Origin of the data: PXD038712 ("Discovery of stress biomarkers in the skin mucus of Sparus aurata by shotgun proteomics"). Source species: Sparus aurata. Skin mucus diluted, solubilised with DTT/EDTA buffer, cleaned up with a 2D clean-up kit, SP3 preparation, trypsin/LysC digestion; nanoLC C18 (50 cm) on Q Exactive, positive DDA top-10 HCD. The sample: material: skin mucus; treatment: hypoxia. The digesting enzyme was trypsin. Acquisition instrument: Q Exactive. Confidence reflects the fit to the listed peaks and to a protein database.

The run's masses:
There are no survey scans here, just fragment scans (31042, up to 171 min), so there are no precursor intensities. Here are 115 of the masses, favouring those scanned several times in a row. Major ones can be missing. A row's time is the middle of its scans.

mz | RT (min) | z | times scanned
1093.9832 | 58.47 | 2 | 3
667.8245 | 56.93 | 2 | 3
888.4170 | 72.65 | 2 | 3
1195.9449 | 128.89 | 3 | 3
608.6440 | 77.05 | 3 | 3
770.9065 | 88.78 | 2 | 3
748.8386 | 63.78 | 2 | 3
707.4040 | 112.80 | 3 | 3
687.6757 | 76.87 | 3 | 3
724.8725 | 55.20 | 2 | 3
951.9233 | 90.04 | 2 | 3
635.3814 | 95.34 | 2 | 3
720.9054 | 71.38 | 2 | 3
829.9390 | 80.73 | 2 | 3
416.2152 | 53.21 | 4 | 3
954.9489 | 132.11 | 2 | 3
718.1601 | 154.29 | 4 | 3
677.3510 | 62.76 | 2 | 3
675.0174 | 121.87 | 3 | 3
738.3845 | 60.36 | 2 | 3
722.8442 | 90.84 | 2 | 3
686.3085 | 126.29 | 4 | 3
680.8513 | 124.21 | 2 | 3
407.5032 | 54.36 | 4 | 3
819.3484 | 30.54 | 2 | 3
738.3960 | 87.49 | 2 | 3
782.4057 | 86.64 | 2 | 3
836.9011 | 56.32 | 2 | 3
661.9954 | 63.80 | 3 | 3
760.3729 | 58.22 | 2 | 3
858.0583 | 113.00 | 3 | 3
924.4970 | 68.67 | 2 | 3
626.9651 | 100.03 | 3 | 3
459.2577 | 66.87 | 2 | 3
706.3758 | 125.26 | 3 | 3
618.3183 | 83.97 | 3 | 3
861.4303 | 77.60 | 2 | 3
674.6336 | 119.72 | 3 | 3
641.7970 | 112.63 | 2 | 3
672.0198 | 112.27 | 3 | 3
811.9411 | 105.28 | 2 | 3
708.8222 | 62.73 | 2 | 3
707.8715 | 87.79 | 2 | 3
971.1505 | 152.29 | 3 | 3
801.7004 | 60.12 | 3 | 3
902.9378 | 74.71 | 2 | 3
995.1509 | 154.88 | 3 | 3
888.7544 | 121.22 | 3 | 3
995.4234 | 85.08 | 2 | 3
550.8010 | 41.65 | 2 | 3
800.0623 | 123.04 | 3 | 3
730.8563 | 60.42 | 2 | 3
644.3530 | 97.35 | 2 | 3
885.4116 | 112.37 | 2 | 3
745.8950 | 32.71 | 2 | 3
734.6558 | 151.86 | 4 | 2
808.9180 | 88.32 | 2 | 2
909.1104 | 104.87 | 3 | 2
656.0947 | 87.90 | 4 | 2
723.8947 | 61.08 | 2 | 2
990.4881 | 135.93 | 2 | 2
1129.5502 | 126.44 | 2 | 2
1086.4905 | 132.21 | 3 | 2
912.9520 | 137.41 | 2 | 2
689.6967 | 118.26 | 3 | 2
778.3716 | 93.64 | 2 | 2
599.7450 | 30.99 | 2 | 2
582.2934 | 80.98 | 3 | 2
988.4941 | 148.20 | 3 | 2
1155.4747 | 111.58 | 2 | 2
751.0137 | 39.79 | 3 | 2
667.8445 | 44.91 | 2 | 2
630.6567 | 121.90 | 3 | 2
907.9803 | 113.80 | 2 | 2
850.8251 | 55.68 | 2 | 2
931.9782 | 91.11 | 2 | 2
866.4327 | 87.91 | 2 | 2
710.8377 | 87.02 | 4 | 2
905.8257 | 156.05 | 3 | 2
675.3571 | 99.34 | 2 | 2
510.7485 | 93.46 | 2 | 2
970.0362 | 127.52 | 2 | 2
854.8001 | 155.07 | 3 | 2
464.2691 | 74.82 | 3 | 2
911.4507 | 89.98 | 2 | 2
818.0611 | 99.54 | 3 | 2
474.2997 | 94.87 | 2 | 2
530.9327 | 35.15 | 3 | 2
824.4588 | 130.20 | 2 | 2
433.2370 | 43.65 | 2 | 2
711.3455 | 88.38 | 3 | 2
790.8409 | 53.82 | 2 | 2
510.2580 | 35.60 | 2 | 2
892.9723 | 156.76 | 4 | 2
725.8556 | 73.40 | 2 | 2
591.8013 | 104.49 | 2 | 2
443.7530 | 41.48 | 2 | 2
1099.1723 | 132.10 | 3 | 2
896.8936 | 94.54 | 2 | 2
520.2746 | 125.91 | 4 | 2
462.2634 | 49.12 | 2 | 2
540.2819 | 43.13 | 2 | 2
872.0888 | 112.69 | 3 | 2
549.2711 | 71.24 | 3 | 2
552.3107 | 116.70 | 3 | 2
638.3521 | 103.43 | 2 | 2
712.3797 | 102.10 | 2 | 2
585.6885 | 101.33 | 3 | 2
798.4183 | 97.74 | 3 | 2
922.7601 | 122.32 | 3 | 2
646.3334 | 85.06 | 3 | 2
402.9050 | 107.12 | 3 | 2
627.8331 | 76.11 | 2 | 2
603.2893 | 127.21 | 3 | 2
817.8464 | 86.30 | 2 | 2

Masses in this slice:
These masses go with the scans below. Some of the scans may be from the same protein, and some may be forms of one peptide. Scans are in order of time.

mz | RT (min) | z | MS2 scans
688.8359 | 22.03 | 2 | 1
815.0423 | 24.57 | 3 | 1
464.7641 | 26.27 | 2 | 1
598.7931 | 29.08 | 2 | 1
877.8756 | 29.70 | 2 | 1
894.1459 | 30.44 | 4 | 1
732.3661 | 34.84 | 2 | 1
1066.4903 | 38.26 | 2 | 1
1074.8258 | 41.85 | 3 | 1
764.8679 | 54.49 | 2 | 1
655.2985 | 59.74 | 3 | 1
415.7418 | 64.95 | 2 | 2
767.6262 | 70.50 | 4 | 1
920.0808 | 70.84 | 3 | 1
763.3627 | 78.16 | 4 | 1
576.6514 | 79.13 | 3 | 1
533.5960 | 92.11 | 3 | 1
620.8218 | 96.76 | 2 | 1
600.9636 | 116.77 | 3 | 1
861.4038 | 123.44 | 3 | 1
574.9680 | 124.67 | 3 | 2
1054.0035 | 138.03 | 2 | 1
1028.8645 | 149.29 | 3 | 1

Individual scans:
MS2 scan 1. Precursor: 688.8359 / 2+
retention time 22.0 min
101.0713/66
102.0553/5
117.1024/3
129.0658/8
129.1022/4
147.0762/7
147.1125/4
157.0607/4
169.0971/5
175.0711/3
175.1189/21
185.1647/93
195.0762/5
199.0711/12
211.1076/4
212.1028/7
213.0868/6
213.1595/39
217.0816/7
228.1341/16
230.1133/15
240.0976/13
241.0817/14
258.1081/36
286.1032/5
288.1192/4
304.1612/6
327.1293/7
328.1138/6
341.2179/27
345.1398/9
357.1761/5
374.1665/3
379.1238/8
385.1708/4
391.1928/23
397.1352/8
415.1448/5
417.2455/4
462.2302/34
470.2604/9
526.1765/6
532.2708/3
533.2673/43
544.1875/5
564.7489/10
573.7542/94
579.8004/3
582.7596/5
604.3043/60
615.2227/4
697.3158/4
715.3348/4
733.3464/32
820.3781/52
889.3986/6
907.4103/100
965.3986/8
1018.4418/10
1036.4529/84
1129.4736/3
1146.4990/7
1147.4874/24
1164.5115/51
Suggested sequence: LVQESSEAAASER (secure, 99%)
Ion assignments: 101.0713 is imm(Q); 102.0553 is imm(E); 147.0762 is internal SS-CO; 157.0607 is internal SS-H2O; 175.0711 is internal SS; 175.1189 is y1; 185.1647 is a2; 199.0711 is internal ES-H2O; 212.1028 is internal AAS-H2O; 213.1595 is b2; 217.0816 is internal ES; 228.1341 is internal VQ; 230.1133 is internal AAS; 240.0976 is internal QE-H2O; 258.1081 is internal QE; 288.1192 is internal SEA; 304.1612 is y2; 327.1293 is internal QES-H2O; 341.2179 is b3; 345.1398 is internal QES; 357.1761 is internal VQE; 374.1665 is y3-NH3; 391.1928 is y3; 462.2302 is y4; 470.2604 is b4; 533.2673 is y5; 573.7542 is y11-H2O^2; 582.7596 is y11^2; 604.3043 is y6; 715.3348 is y7-H2O; 733.3464 is y7; 820.3781 is y8; 889.3986 is y9-H2O; 907.4103 is y9; 1018.4418 is y10-H2O; 1036.4529 is y10; 1146.4990 is y11-H2O; 1147.4874 is y11-NH3; 1164.5115 is y11

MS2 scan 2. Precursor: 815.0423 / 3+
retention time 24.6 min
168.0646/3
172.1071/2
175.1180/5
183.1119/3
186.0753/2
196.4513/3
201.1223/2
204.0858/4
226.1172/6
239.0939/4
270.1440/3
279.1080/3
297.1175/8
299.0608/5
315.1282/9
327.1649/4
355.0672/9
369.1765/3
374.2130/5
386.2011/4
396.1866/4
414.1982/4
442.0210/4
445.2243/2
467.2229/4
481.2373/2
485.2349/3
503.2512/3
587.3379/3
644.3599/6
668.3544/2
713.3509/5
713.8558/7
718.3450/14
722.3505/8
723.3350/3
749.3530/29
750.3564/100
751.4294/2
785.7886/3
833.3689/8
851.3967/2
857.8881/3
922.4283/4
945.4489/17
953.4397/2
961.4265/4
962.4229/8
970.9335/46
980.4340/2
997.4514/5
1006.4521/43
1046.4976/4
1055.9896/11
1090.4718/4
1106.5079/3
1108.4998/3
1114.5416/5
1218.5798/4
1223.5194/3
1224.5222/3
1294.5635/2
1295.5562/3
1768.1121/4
Suggested sequence: GSSTVAPERGPQADEQDGSAEAGAR (secure, 99%)
Ion assignments: 175.1180 is y1; 315.1282 is b4-H2O; 374.2130 is y4; 414.1982 is b5-H2O; 485.2349 is b6-H2O; 503.2512 is b6; 718.3450 is y8; 833.3689 is y9; 857.8881 is y17^2; 961.4265 is y10; 962.4229 is b20-NH3^2; 970.9335 is b20^2; 997.4514 is y20-H2O^2; 1006.4521 is y20^2; 1055.9896 is y21^2; 1090.4718 is y11; 1106.5079 is y22^2

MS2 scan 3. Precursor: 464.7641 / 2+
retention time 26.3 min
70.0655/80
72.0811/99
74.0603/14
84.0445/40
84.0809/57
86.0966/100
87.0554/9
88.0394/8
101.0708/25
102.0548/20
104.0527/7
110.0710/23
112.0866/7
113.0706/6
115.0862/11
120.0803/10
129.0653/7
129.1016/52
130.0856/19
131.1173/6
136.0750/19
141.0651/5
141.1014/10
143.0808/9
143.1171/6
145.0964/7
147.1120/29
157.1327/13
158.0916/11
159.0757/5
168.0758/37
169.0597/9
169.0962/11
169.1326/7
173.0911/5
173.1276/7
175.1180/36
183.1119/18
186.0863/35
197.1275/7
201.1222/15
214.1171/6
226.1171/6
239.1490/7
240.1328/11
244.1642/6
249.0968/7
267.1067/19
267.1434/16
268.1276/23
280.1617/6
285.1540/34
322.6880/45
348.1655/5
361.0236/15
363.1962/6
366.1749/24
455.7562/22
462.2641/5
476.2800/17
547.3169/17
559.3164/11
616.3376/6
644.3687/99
Suggested sequence: QGVPASTLR (secure, 99%)
Ion assignments: 70.0655 is imm(P); 72.0811 is imm(V); 74.0603 is imm(T); 84.0445 is imm(Q-NH3); 86.0966 is imm(L/I); 101.0708 is a1; 112.0866 is imm(R-NH3); 141.0651 is internal AS-H2O; 141.1014 is internal PA-CO; 158.0916 is a2; 159.0757 is internal AS; 168.0758 is b2-H2O; 169.0597 is b2-NH3; 169.0962 is internal PA; 169.1326 is internal VP-CO; 175.1180 is y1; 186.0863 is b2; 197.1275 is internal VP; 267.1434 is b3-H2O; 268.1276 is b3-NH3; 285.1540 is b3; 322.6880 is y6^2; 455.7562 is precursor-H2O^2; 476.2800 is y4; 547.3169 is y5; 644.3687 is y6

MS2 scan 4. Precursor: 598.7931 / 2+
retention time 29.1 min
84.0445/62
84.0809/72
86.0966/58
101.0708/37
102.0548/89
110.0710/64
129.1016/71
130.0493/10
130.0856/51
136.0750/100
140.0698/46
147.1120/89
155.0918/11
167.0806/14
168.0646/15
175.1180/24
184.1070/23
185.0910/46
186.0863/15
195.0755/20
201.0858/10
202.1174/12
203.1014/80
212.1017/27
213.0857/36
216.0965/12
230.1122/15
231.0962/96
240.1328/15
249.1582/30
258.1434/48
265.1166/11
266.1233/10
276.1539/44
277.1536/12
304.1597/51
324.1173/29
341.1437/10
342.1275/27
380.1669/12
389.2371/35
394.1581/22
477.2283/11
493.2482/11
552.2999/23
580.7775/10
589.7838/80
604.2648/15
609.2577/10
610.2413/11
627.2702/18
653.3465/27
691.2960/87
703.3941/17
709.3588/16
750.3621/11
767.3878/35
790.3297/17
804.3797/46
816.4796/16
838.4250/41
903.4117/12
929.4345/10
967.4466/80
Suggested sequence: QTEANTYLEK (secure, 99%)
Ion assignments: 84.0445 is imm(E-H2O); 84.0809 is imm(K-NH3); 86.0966 is imm(L/I); 101.0708 is a1; 102.0548 is imm(E); 129.1016 is y1-H2O; 130.0856 is y1-NH3; 136.0750 is imm(Y); 147.1120 is y1; 202.1174 is a2; 212.1017 is b2-H2O; 213.0857 is b2-NH3; 230.1122 is b2; 258.1434 is y2-H2O; 276.1539 is y2; 341.1437 is b3-H2O; 342.1275 is b3-NH3; 389.2371 is y3; 552.2999 is y4; 589.7838 is precursor-H2O^2; 627.2702 is b6-H2O; 653.3465 is y5; 750.3621 is y6-NH3; 767.3878 is y6; 790.3297 is b7-H2O; 838.4250 is y7; 903.4117 is b8-H2O

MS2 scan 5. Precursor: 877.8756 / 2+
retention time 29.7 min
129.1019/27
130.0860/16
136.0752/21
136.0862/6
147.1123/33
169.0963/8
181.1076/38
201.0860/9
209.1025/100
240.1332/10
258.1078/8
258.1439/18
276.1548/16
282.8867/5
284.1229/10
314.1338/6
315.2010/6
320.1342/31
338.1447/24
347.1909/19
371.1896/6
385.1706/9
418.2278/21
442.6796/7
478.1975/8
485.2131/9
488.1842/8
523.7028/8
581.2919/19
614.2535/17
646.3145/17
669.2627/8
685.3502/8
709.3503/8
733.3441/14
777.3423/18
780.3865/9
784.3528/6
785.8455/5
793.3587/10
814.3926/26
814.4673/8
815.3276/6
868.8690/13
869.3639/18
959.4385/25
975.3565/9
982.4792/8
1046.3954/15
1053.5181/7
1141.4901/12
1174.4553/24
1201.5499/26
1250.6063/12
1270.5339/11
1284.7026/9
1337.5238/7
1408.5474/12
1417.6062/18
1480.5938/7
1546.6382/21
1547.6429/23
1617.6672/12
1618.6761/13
Suggested sequence: HAEFESNC(cam)AQYAAEK (secure, 99%)
Ion assignments: 129.1019 is y1-H2O; 130.0860 is y1-NH3; 136.0752 is imm(Y); 147.1123 is y1; 181.1076 is a2; 201.0860 is internal AE; 209.1025 is b2; 258.1439 is y2-H2O; 276.1548 is y2; 320.1342 is b3-H2O; 338.1447 is b3; 347.1909 is y3; 418.2278 is y4; 485.2131 is b4; 488.1842 is b8^2; 523.7028 is b9^2; 581.2919 is y5; 614.2535 is b5; 669.2627 is b11^2; 709.3503 is y6; 780.3865 is y7; 815.3276 is b7; 868.8690 is precursor-H2O^2; 869.3639 is precursor-NH3^2; 975.3565 is b8; 1046.3954 is b9; 1141.4901 is y10; 1174.4553 is b10; 1270.5339 is y11; 1337.5238 is b11; 1408.5474 is b12; 1417.6062 is y12; 1546.6382 is y13; 1547.6429 is y13 iso1; 1617.6672 is y14; 1618.6761 is y14 iso1
Likely also present: KGEAAEVEPAAETSSDTPESPSSNNK [z=3] - 646.3145 is y6; 685.3502 is b7; 733.3441 is y7; 814.3926 is b8; 959.4385 is y9; 982.4792 is b10; 1053.5181 is b11

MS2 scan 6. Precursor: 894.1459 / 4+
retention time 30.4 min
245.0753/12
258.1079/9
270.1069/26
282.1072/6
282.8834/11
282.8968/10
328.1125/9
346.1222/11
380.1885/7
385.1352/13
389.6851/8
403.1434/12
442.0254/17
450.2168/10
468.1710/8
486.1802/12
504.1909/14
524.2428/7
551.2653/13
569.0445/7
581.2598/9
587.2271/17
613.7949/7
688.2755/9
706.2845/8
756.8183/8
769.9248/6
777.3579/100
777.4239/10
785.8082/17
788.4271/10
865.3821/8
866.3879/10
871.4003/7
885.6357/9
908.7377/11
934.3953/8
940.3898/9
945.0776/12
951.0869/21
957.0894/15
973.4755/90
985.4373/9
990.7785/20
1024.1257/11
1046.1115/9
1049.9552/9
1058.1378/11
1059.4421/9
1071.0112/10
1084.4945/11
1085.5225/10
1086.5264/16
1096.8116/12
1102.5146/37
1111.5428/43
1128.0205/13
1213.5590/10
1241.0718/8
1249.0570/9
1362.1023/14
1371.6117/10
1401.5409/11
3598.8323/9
Suggested sequence: GTEDTTTQENNEDGHIEETNKQEPVPETSTDK (probable, 90%)
Ion assignments: 245.0753 is internal ED; 258.1079 is internal QE; 270.1069 is b3-H2O; 328.1125 is internal TED-H2O; 346.1222 is internal TED; 380.1885 is internal HIE; 385.1352 is b4-H2O; 403.1434 is b4; 450.2168 is y4; 486.1802 is b5-H2O; 504.1909 is b5; 551.2653 is y5; 587.2271 is b6-H2O; 688.2755 is b7-H2O; 706.2845 is b7; 777.3579 is y7; 973.4755 is y9; 1024.1257 is y27^3; 1102.5146 is y10; 1213.5590 is y11-NH3; 1249.0570 is y22^2; 1362.1023 is y24-NH3^2

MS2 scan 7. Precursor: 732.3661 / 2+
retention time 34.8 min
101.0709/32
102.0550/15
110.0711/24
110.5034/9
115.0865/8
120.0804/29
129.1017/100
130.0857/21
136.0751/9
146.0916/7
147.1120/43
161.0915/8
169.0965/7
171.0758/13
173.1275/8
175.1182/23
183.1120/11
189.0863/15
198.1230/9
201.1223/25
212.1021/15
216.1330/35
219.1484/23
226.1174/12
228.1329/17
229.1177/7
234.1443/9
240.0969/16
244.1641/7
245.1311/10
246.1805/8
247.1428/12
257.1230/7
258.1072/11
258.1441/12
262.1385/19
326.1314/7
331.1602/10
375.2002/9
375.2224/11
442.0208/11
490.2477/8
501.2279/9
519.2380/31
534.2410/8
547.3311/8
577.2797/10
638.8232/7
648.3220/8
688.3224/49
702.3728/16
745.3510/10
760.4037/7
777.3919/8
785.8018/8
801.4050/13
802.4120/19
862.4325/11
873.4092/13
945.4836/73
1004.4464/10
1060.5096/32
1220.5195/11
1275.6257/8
Suggested sequence: STSKDPASLSDLDK (secure, 99%)
Ion assignments: 129.1017 is y1-H2O; 130.0857 is y1-NH3; 147.1120 is y1; 161.0915 is a2; 171.0758 is b2-H2O; 189.0863 is b2; 258.1072 is b3-H2O; 262.1385 is y2; 331.1602 is internal SKD; 375.2224 is y3; 490.2477 is y4; 501.2279 is b5-H2O; 519.2380 is b5; 577.2797 is y5; 777.3919 is y7; 945.4836 is y9; 1060.5096 is y10; 1275.6257 is y12
Likely also present: MLSEMQAENQQR [z=2] - 175.1182 is y1; 245.1311 is b2; 745.3510 is y6; 873.4092 is y7; 1004.4464 is y8; 1220.5195 is y10

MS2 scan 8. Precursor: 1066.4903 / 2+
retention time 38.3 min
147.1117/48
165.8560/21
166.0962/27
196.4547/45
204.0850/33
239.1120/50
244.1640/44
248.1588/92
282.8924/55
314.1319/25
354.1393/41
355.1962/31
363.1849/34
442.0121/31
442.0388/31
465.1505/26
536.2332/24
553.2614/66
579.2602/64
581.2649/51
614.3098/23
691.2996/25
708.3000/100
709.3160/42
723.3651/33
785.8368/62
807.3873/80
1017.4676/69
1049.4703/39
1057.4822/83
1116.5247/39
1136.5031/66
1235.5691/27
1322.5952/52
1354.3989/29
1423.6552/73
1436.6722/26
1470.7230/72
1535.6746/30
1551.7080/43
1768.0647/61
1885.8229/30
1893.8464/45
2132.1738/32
Suggested sequence: HTDNLQTSVSNQVETDDTK (secure, 98%)
Ion assignments: 147.1117 is y1; 239.1120 is b2; 248.1588 is y2; 354.1393 is b3; 363.1849 is y3; 579.2602 is y5; 581.2649 is b5; 708.3000 is y6; 709.3160 is b6; 1049.4703 is y9; 1057.4822 is precursor-H2O^2; 1136.5031 is y10; 1235.5691 is y11; 1322.5952 is y12; 1423.6552 is y13; 1551.7080 is y14; 1893.8464 is y17

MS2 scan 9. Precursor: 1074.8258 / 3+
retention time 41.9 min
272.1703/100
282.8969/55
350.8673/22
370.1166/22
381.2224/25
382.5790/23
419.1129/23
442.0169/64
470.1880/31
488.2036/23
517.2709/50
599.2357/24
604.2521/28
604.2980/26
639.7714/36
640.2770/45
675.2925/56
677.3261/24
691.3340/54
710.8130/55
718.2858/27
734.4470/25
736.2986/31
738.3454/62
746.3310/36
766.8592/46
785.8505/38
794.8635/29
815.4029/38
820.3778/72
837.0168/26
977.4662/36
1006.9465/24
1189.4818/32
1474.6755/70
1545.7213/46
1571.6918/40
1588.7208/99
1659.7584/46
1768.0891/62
Suggested sequence: ETSSTETSQGQAAAAAAAGGPSGQ(deam)QRESSSSAPR picked at isotope +1 (uncertain, 50%); or ETSSTETSQGQAAAAAAAGGPSGQQ(deam)RESSSSAPR picked at isotope +1 (uncertain, 40%)
Ion assignments for the leading candidate: 272.1703 is y2; 517.2709 is y5; 604.2980 is y6; 691.3340 is y7; 718.2858 is b7-H2O; 736.2986 is b7; 785.8505 is y16-H2O^2; 794.8635 is y16^2; 820.3778 is y8; 1189.4818 is b12-H2O; 1474.6755 is y14; 1571.6918 is y16-NH3; 1588.7208 is y16; 1659.7584 is y17

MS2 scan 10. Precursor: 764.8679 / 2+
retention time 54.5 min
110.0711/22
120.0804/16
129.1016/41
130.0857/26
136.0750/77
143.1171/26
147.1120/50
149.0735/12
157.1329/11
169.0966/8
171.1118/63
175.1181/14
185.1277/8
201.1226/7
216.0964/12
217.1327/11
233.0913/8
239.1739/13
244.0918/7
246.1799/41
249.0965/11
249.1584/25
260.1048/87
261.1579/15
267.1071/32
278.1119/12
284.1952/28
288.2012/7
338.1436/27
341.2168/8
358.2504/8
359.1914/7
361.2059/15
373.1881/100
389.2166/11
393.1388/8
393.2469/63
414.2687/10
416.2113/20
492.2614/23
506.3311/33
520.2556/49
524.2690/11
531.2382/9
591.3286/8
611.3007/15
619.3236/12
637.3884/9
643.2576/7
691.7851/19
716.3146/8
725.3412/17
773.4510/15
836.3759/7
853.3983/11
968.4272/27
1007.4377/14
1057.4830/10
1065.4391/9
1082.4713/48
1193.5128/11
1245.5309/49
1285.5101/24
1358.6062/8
Suggested sequence: VAIYNDQNSYDVK (secure, 99%)
Ion assignments: 129.1016 is y1-H2O; 130.0857 is y1-NH3; 136.0750 is imm(Y); 143.1171 is a2; 147.1120 is y1; 171.1118 is b2; 246.1799 is y2; 284.1952 is b3; 361.2059 is y3; 393.1388 is internal YND; 524.2690 is y4; 611.3007 is y5; 725.3412 is y6; 836.3759 is y7-NH3; 853.3983 is y7; 968.4272 is y8; 1065.4391 is y9-NH3; 1082.4713 is y9; 1245.5309 is y10; 1358.6062 is y11

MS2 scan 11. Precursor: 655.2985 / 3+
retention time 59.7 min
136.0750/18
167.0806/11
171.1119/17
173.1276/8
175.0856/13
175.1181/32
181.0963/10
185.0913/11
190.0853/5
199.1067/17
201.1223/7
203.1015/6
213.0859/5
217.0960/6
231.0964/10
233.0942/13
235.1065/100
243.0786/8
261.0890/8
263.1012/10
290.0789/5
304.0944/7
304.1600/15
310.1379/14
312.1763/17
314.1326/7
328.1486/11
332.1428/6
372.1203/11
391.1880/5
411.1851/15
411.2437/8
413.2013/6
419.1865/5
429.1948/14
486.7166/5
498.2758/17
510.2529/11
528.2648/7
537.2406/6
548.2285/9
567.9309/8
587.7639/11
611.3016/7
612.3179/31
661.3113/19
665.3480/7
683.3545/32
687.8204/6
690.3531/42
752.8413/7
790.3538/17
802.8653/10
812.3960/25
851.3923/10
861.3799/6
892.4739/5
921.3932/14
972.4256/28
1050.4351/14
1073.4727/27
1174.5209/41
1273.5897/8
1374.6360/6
Suggested sequence: DFPTETVTTC(cam)EANSVHR (secure, 99%)
Ion assignments: 171.1119 is internal PT-CO; 173.1276 is internal TV-CO; 175.1181 is y1; 181.0963 is internal PT-H2O; 185.0913 is internal TT-H2O; 199.1067 is internal PT; 201.1223 is internal TV; 203.1015 is internal TT; 213.0859 is internal TE-H2O; 231.0964 is internal TE; 235.1065 is a2; 263.1012 is b2; 290.0789 is internal C(cam)E; 310.1379 is internal PTE-H2O; 312.1763 is y2; 314.1326 is internal TET-H2O; 328.1486 is internal PTE; 332.1428 is internal TET; 411.2437 is y3; 429.1948 is internal PTET; 486.7166 is y8^2; 498.2758 is y4; 528.2648 is internal PTETV; 537.2406 is y9^2; 567.9309 is y15^3; 587.7639 is y10^2; 612.3179 is y5; 665.3480 is y6-H2O; 683.3545 is y6; 687.8204 is y12^2; 790.3538 is b7; 802.8653 is y14^2; 812.3960 is y7; 851.3923 is y15^2; 972.4256 is y8; 1073.4727 is y9; 1174.5209 is y10; 1273.5897 is y11; 1374.6360 is y12

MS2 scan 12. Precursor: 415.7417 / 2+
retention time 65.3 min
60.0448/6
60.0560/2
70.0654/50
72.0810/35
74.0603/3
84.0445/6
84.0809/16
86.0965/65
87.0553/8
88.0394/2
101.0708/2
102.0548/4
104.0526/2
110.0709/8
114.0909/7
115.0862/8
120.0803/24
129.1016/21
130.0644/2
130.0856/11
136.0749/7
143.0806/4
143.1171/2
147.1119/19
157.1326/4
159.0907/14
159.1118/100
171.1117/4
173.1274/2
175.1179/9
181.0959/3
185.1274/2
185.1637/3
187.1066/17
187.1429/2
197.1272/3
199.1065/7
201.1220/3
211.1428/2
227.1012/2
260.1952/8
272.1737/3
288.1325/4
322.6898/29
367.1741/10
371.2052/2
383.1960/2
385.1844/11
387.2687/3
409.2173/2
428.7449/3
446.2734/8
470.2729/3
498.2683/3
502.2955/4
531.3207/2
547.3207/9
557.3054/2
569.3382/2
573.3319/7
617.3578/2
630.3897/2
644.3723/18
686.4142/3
Suggested sequence: unidentified

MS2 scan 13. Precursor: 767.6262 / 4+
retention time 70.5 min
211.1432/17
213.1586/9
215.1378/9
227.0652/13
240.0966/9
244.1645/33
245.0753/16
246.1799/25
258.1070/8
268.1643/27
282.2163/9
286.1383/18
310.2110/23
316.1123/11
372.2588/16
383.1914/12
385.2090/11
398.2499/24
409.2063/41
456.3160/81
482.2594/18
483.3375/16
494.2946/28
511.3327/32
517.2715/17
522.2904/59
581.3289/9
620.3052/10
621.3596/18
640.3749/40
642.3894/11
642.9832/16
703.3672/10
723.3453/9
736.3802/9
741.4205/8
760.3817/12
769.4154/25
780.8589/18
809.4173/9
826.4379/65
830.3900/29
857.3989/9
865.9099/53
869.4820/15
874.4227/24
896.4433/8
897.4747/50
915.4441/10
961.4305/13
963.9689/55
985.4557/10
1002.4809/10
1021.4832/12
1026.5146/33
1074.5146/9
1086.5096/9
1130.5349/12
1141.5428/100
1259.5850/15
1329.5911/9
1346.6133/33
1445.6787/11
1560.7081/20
Suggested sequence: RLQIEEGAEDPVAVDVSEQQNGSEDKPK (secure, 99%)
Ion assignments: 227.0652 is internal ED-H2O; 240.0966 is internal EQ-H2O; 244.1645 is y2; 245.0753 is internal ED; 258.1070 is internal EQ; 268.1643 is internal PVA; 286.1383 is internal AVD; 316.1123 is internal EEG; 372.2588 is y3; 383.1914 is internal DPVA; 385.2090 is b6^2; 398.2499 is b3; 482.2594 is internal PVAVD; 483.3375 is a4; 511.3327 is b4; 581.3289 is internal PVAVDV; 640.3749 is b5; 642.9832 is y18^3; 723.3453 is y13^2; 741.4205 is a6; 760.3817 is y7; 769.4154 is b6; 780.8589 is y14^2; 809.4173 is b7-NH3; 826.4379 is b7; 830.3900 is y15^2; 857.3989 is y8-NH3; 865.9099 is y16^2; 869.4820 is a8; 874.4227 is y8; 896.4433 is b17-NH3^2; 897.4747 is b8; 915.4441 is y17^2; 963.9689 is y18^2; 985.4557 is y9-NH3; 1002.4809 is y9; 1021.4832 is y19^2; 1026.5146 is b9; 1130.5349 is y10; 1141.5428 is b10; 1259.5850 is y11; 1329.5911 is y12-NH3; 1346.6133 is y12; 1445.6787 is y13; 1560.7081 is y14

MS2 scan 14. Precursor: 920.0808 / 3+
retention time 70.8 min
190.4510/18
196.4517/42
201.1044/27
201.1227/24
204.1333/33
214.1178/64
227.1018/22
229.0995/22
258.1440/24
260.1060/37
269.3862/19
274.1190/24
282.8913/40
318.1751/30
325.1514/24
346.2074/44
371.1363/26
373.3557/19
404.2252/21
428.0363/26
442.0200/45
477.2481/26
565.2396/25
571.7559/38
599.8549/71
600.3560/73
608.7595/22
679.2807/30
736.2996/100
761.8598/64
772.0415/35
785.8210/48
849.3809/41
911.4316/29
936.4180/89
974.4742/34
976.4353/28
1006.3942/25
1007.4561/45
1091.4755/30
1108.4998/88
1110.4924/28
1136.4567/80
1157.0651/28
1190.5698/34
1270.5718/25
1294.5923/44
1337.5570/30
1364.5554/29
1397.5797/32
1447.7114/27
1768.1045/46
Suggested sequence: ARQETSDTSC(cam)PMVSVTASLGNSC(cam)NGK picked at isotope +1 (secure, 99%)
Ion assignments: 204.1333 is y2; 258.1440 is internal SLG; 274.1190 is y5-H2O^2; 318.1751 is y3; 565.2396 is y5; 679.2807 is y6; 736.2996 is y7; 849.3809 is y8; 936.4180 is y9; 976.4353 is b9; 1007.4561 is y10; 1091.4755 is y11-NH3; 1108.4998 is y11; 1136.4567 is b10; 1294.5923 is y13; 1364.5554 is b12

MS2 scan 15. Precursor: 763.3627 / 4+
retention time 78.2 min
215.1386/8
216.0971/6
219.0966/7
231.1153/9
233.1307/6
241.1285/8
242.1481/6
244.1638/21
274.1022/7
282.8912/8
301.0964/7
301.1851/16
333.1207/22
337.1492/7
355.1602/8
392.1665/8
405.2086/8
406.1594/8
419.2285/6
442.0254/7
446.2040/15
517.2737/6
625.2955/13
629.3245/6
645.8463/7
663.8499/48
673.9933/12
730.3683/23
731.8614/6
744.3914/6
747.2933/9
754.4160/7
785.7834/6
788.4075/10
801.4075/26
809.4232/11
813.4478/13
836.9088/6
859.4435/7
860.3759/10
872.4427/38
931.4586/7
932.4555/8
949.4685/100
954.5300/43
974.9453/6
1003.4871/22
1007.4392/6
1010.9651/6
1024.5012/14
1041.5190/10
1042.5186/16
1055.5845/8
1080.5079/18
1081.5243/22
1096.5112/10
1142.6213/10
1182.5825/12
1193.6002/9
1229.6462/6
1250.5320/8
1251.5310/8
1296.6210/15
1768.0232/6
Suggested sequence: SADSDRDIFNEKPSKEEVMAATQAEGPK (secure, 99%)
Ion assignments: 244.1638 is y2; 274.1022 is b3; 301.1851 is y3; 355.1602 is internal AEGP; 629.3245 is y6; 730.3683 is y7; 747.2933 is b7; 801.4075 is y8; 836.9088 is y16^2; 860.3759 is b8; 872.4427 is y9; 974.9453 is b17^2; 1003.4871 is y10; 1007.4392 is b9; 1250.5320 is b11; 1251.5310 is b11 iso1

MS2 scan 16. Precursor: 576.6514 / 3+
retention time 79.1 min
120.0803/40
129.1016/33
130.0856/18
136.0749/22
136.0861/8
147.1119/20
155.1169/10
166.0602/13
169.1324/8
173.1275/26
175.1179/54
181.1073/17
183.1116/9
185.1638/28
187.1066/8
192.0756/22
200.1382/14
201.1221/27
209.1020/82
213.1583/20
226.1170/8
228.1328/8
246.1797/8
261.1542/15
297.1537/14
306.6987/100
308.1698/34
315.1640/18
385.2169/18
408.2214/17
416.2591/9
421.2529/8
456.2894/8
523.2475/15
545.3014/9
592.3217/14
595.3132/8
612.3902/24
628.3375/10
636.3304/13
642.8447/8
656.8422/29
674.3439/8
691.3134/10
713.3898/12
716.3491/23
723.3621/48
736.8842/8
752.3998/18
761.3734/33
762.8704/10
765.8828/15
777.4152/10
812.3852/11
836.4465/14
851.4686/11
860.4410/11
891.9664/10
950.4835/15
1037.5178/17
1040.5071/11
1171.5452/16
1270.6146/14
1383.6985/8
Suggested sequence: VRDRLEVVSEELQR (secure, 99%)
Ion assignments: 120.0803 is b2-NH3^2; 175.1179 is y1; 385.2169 is b6^2; 416.2591 is y3; 545.3014 is y4; 592.3217 is b10^2; 656.8422 is b11^2; 674.3439 is y5; 713.3898 is b12^2; 736.8842 is y12^2; 752.3998 is b6-NH3; 761.3734 is y6; 777.4152 is b13^2; 851.4686 is b7-NH3; 860.4410 is y7

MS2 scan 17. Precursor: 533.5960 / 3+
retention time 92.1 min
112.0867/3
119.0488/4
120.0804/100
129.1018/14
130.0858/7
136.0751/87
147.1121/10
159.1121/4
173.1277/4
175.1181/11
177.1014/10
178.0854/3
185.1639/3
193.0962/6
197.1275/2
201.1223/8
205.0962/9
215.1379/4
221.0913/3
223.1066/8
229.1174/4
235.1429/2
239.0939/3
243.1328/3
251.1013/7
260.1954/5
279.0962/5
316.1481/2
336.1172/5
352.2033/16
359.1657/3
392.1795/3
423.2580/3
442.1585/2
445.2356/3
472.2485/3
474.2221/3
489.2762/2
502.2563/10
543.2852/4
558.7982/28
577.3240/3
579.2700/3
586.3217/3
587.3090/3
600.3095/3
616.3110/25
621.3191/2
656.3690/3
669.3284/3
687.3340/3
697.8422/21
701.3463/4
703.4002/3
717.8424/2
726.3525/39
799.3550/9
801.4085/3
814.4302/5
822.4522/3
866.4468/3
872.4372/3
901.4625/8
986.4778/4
Suggested sequence: FGYDINADVLC(cam)RR (secure, 99%)
Ion assignments: 112.0867 is imm(R-NH3); 120.0804 is imm(F); 136.0751 is imm(Y); 175.1181 is y1; 177.1014 is a2; 193.0962 is internal GY-CO; 201.1223 is internal DI-CO; 205.0962 is b2; 221.0913 is internal GY; 229.1174 is internal DI; 251.1013 is internal YD-CO; 279.0962 is internal YD; 336.1172 is internal GYD; 352.2033 is y5^2; 392.1795 is internal YDI; 445.2356 is y7^2; 474.2221 is y3-NH3; 502.2563 is y8^2; 558.7982 is y9^2; 586.3217 is y4-H2O; 587.3090 is y4-NH3; 616.3110 is y10^2; 697.8422 is y11^2; 703.4002 is y5; 717.8424 is y12-NH3^2; 726.3525 is y12^2; 872.4372 is y7-NH3; 986.4778 is y8-NH3

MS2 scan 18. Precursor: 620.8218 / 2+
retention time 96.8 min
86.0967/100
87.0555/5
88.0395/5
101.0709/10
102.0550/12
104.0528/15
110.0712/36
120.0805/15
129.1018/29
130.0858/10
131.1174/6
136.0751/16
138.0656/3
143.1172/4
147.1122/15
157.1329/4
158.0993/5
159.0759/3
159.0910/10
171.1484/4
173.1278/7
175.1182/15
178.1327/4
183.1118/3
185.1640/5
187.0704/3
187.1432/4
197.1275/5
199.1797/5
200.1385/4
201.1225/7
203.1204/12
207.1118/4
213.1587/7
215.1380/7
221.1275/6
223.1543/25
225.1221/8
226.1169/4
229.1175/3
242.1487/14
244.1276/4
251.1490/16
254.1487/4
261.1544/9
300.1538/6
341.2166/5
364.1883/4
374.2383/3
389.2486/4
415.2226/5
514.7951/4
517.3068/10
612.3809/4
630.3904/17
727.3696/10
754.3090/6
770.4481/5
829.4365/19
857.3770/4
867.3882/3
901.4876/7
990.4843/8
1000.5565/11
Suggested sequence: HISWDDLLNK (secure, 99%)
Ion assignments: 86.0967 is imm(L/I); 87.0555 is imm(N); 88.0395 is imm(D); 110.0712 is imm(H); 129.1018 is y1-H2O; 130.0858 is y1-NH3; 147.1122 is y1; 159.0910 is imm(W); 223.1543 is a2; 244.1276 is y2-NH3; 251.1490 is b2; 261.1544 is y2; 341.2166 is internal LLN; 374.2383 is y3; 754.3090 is b6; 867.3882 is b7; 990.4843 is y8

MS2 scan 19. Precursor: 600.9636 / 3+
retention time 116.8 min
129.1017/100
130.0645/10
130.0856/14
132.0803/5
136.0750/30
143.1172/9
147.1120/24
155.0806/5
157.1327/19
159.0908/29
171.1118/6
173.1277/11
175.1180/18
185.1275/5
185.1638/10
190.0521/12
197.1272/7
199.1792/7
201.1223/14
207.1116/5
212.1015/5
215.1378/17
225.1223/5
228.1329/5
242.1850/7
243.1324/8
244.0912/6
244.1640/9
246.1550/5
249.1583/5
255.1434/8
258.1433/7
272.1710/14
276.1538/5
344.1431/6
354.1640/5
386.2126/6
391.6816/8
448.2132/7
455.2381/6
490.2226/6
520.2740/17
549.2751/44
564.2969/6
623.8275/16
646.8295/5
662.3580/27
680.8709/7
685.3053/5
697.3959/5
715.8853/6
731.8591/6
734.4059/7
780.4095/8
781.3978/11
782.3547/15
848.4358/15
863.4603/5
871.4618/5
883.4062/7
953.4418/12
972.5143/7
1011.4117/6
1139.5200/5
Suggested sequence: LGFHPGQSEWIYNPR (secure, 99%)
Ion assignments: 136.0750 is imm(Y); 143.1172 is a2; 159.0908 is imm(W); 171.1118 is b2; 175.1180 is y1; 255.1434 is y2-NH3; 272.1710 is y2; 386.2126 is y3; 455.2381 is b4; 549.2751 is y4; 662.3580 is y5; 848.4358 is y6; 953.4418 is b9; 1139.5200 is b10
Likely also present: LKVDEFVTHTLPFEK [z=3] - 147.1120 is y1; 242.1850 is b2; 276.1538 is y2; 520.2740 is y4; 734.4059 is y6; 871.4618 is y7; 972.5143 is y8

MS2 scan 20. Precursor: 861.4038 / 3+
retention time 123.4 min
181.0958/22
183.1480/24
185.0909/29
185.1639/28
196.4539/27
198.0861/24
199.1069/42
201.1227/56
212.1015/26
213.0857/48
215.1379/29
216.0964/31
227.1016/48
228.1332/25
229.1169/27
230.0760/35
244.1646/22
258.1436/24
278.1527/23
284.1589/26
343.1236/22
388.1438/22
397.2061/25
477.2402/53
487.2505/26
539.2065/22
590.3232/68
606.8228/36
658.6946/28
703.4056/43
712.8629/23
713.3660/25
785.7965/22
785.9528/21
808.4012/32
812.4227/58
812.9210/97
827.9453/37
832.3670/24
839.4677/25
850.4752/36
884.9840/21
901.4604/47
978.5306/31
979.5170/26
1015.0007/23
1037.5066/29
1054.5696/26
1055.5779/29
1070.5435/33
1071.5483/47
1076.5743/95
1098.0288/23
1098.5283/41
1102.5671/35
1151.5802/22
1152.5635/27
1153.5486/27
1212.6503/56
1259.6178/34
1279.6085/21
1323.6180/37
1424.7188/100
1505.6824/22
Suggested sequence: ASDNPALDNMEPDPTIFC(cam)TAFKK (uncertain, 60%)
Ion assignments: 388.1438 is b4; 539.2065 is b6-NH3; 606.8228 is y10^2; 712.8629 is y12^2; 713.3660 is y12^2 iso1; 901.4604 is y7; 1098.0288 is y19^2; 1098.5283 is y19^2 iso1; 1212.6503 is y10; 1424.7188 is y12

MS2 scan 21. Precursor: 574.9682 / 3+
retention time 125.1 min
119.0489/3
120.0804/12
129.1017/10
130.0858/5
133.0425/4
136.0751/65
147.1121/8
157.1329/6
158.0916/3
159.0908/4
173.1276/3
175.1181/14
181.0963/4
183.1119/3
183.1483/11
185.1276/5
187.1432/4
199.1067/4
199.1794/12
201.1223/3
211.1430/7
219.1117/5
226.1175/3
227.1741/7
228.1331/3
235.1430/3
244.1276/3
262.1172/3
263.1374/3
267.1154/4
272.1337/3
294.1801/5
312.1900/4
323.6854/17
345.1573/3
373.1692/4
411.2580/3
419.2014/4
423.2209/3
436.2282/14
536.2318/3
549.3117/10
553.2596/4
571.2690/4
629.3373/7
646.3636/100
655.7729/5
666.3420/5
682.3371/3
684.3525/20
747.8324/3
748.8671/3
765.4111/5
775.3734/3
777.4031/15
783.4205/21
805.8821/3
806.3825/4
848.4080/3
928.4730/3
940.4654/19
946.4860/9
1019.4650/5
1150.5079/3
Suggested sequence: DKEPTIVYMPLFNR (secure, 99%)
Ion assignments: 120.0804 is imm(F); 136.0751 is imm(Y); 158.0916 is y1-NH3; 175.1181 is y1; 181.0963 is internal PT-H2O; 183.1483 is internal PL-CO; 199.1067 is internal PT; 211.1430 is internal PL; 226.1175 is b2-H2O; 235.1430 is internal VY-CO; 244.1276 is b2; 262.1172 is internal FN; 263.1374 is internal VY; 272.1337 is y2-NH3; 294.1801 is internal PTI-H2O; 312.1900 is internal PTI; 323.6854 is y5^2; 373.1692 is b3; 411.2580 is internal PTIV; 419.2014 is y3-NH3; 436.2282 is y3; 549.3117 is y4; 553.2596 is b5-H2O; 571.2690 is b5; 629.3373 is y5-NH3; 646.3636 is y5; 666.3420 is b6-H2O; 684.3525 is b6; 765.4111 is b7-H2O; 777.4031 is y6; 783.4205 is b7; 928.4730 is b8-H2O; 940.4654 is y7; 946.4860 is b8

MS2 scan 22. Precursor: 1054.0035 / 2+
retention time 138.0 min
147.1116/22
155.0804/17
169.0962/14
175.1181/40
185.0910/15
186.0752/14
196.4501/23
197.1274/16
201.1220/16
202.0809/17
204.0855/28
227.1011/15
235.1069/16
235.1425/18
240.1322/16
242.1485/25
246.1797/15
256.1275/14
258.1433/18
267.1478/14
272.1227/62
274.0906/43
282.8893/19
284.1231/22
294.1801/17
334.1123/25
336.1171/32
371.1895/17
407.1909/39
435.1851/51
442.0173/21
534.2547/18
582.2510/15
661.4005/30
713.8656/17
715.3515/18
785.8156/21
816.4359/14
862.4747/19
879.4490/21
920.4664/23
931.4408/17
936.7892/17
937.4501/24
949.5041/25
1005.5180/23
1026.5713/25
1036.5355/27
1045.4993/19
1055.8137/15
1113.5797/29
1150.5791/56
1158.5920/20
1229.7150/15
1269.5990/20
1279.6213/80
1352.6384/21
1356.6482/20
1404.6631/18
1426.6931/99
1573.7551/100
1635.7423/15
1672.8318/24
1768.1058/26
Suggested sequence: VGDYVFFENSSSNPYLIR (probable, 90%)
Ion assignments: 175.1181 is y1; 202.0809 is internal NS; 272.1227 is b3; 336.1171 is internal GDY; 407.1909 is a4; 435.1851 is b4; 534.2547 is b5; 661.4005 is y5; 862.4747 is y7; 949.5041 is y8; 1036.5355 is y9; 1045.4993 is precursor-NH3^2; 1150.5791 is y10; 1279.6213 is y11; 1426.6931 is y12; 1573.7551 is y13; 1672.8318 is y14

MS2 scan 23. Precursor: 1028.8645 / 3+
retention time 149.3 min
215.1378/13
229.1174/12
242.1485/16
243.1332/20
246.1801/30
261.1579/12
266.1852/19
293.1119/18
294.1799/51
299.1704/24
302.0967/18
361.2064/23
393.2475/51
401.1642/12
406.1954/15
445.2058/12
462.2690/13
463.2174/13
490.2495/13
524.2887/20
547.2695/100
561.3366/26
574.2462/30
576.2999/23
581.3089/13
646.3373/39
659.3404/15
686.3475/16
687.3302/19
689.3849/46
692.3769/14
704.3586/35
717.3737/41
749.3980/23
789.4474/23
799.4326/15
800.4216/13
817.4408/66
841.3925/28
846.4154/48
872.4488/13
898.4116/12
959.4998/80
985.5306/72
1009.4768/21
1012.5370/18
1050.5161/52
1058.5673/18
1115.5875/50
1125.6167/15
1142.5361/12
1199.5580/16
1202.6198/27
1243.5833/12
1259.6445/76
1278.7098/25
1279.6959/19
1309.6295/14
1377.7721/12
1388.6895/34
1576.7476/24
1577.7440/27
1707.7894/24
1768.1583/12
Suggested sequence: QGLYELLPAPPVVMGMEGSGVIEAVGEDVK (probable, 90%)
Ion assignments: 215.1378 is internal EL-CO; 243.1332 is internal EL; 246.1801 is y2; 293.1119 is internal YE; 294.1799 is internal PPV; 299.1704 is b3; 302.0967 is internal GED; 361.2064 is y3; 393.2475 is internal PPVV; 401.1642 is internal VGED; 406.1954 is internal LYE; 445.2058 is b4-NH3; 462.2690 is internal PAPPV; 463.2174 is internal GLYE; 490.2495 is y4; 524.2887 is internal PPVVM; 547.2695 is y5; 561.3366 is internal PAPPVV; 574.2462 is b5-NH3; 581.3089 is internal PPVVMG; 646.3373 is y6; 686.3475 is b6-H2O; 687.3302 is b6-NH3; 704.3586 is b6; 717.3737 is y7; 789.4474 is a7; 799.4326 is b7-H2O; 800.4216 is b7-NH3; 817.4408 is b7; 846.4154 is y8; 959.4998 is y9; 985.5306 is b9; 1050.5161 is y21^2; 1058.5673 is y10; 1115.5875 is y11; 1202.6198 is y12; 1259.6445 is y13; 1278.7098 is b12; 1377.7721 is b13; 1388.6895 is y14; 1576.7476 is y16; 1577.7440 is y16 iso1; 1707.7894 is y17

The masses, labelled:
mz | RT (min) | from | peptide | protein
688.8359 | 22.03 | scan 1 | LVQESSEAAASER | LRBA
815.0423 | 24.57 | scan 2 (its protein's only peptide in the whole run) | GSSTVAPERGPQADEQDGSAEAGAR | PPP1R9B (rests on one peptide)
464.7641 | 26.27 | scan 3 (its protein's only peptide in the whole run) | QGVPASTLR | SUMO1 (rests on one peptide)
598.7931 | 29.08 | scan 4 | QTEANTYLEK | Proteasome subunit alpha type (A0A671UPK0)
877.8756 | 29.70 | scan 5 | HAEFESNC(cam)AQYAAEK | LRBA
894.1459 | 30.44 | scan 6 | GTEDTTTQENNEDGHIEETNKQEPVPETSTDK | LRBA
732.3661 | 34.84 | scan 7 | STSKDPASLSDLDK | Cytosolic phospholipase A2 gamma-like (A0A671V3Z8)
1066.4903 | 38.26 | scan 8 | HTDNLQTSVSNQVETDDTK | LRBA
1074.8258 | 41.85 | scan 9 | ETSSTETSQGQAAAAAAAGGPSGQ(deam)QRESSSSAPR picked at isotope +1 (uncertain) | a variant or close relative of LRBA
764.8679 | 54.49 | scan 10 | VAIYNDQNSYDVK | Eosinophil peroxidase-like (A0A671V1D3)
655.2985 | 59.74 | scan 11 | DFPTETVTTC(cam)EANSVHR | SUEL-type lectin domain-containing protein (A0A671U3B8)
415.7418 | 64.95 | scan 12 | unknown | -
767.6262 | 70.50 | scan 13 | RLQIEEGAEDPVAVDVSEQQNGSEDKPK | EFHD2
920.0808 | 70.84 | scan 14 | ARQETSDTSC(cam)PMVSVTASLGNSC(cam)NGK picked at isotope +1 | SUEL-type lectin domain-containing protein (A0A671U3B8)
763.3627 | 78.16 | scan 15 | SADSDRDIFNEKPSKEEVMAATQAEGPK | PPWD1
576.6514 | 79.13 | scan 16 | VRDRLEVVSEELQR | rpz4
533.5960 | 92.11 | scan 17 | FGYDINADVLC(cam)RR | Proteasome subunit alpha type (A0A671UPK0)
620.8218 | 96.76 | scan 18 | HISWDDLLNK | RPS6KB2
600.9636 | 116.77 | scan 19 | LGFHPGQSEWIYNPR | PPWD1
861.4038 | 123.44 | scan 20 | ASDNPALDNMEPDPTIFC(cam)TAFKK (uncertain) | PPWD1, if the peptide is right
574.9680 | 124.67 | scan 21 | DKEPTIVYMPLFNR | Cytosolic phospholipase A2 gamma-like (A0A671V3Z8)
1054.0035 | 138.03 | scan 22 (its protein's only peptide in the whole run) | VGDYVFFENSSSNPYLIR | MTA3 (rests on one peptide)
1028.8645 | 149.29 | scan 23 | QGLYELLPAPPVVMGMEGSGVIEAVGEDVK | VAT1

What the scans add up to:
- Scans 1, 5, 6, 8 and 9: 5 peptides of Neurobeachin (LRBA, A0A671U652) or of its close relatives.
- Scans 4 and 17: 2 peptides of Proteasome subunit alpha type (LOC115597562, A0A671UPK0). These scans cover residues 105-117 and 172-181 of its 246 residues.
- Scans 7 and 21: 2 peptides of Cytosolic phospholipase A2 gamma-like (LOC115595921, A0A671V3Z8). These scans cover residues 317-330 and 505-518 of its 577 residues.
- Scans 11 and 14: 2 peptides of SUEL-type lectin domain-containing protein (LOC115584335, A0A671U3B8). These scans cover residues 42-58 and 86-111 of its 286 residues.
- Scans 15 and 19: 2 peptides of peptidylprolyl isomerase (PPWD1, A0A671WNU3). These scans cover residues 175-189 and 463-490 of its 648 residues. Scan 20 may belong here too.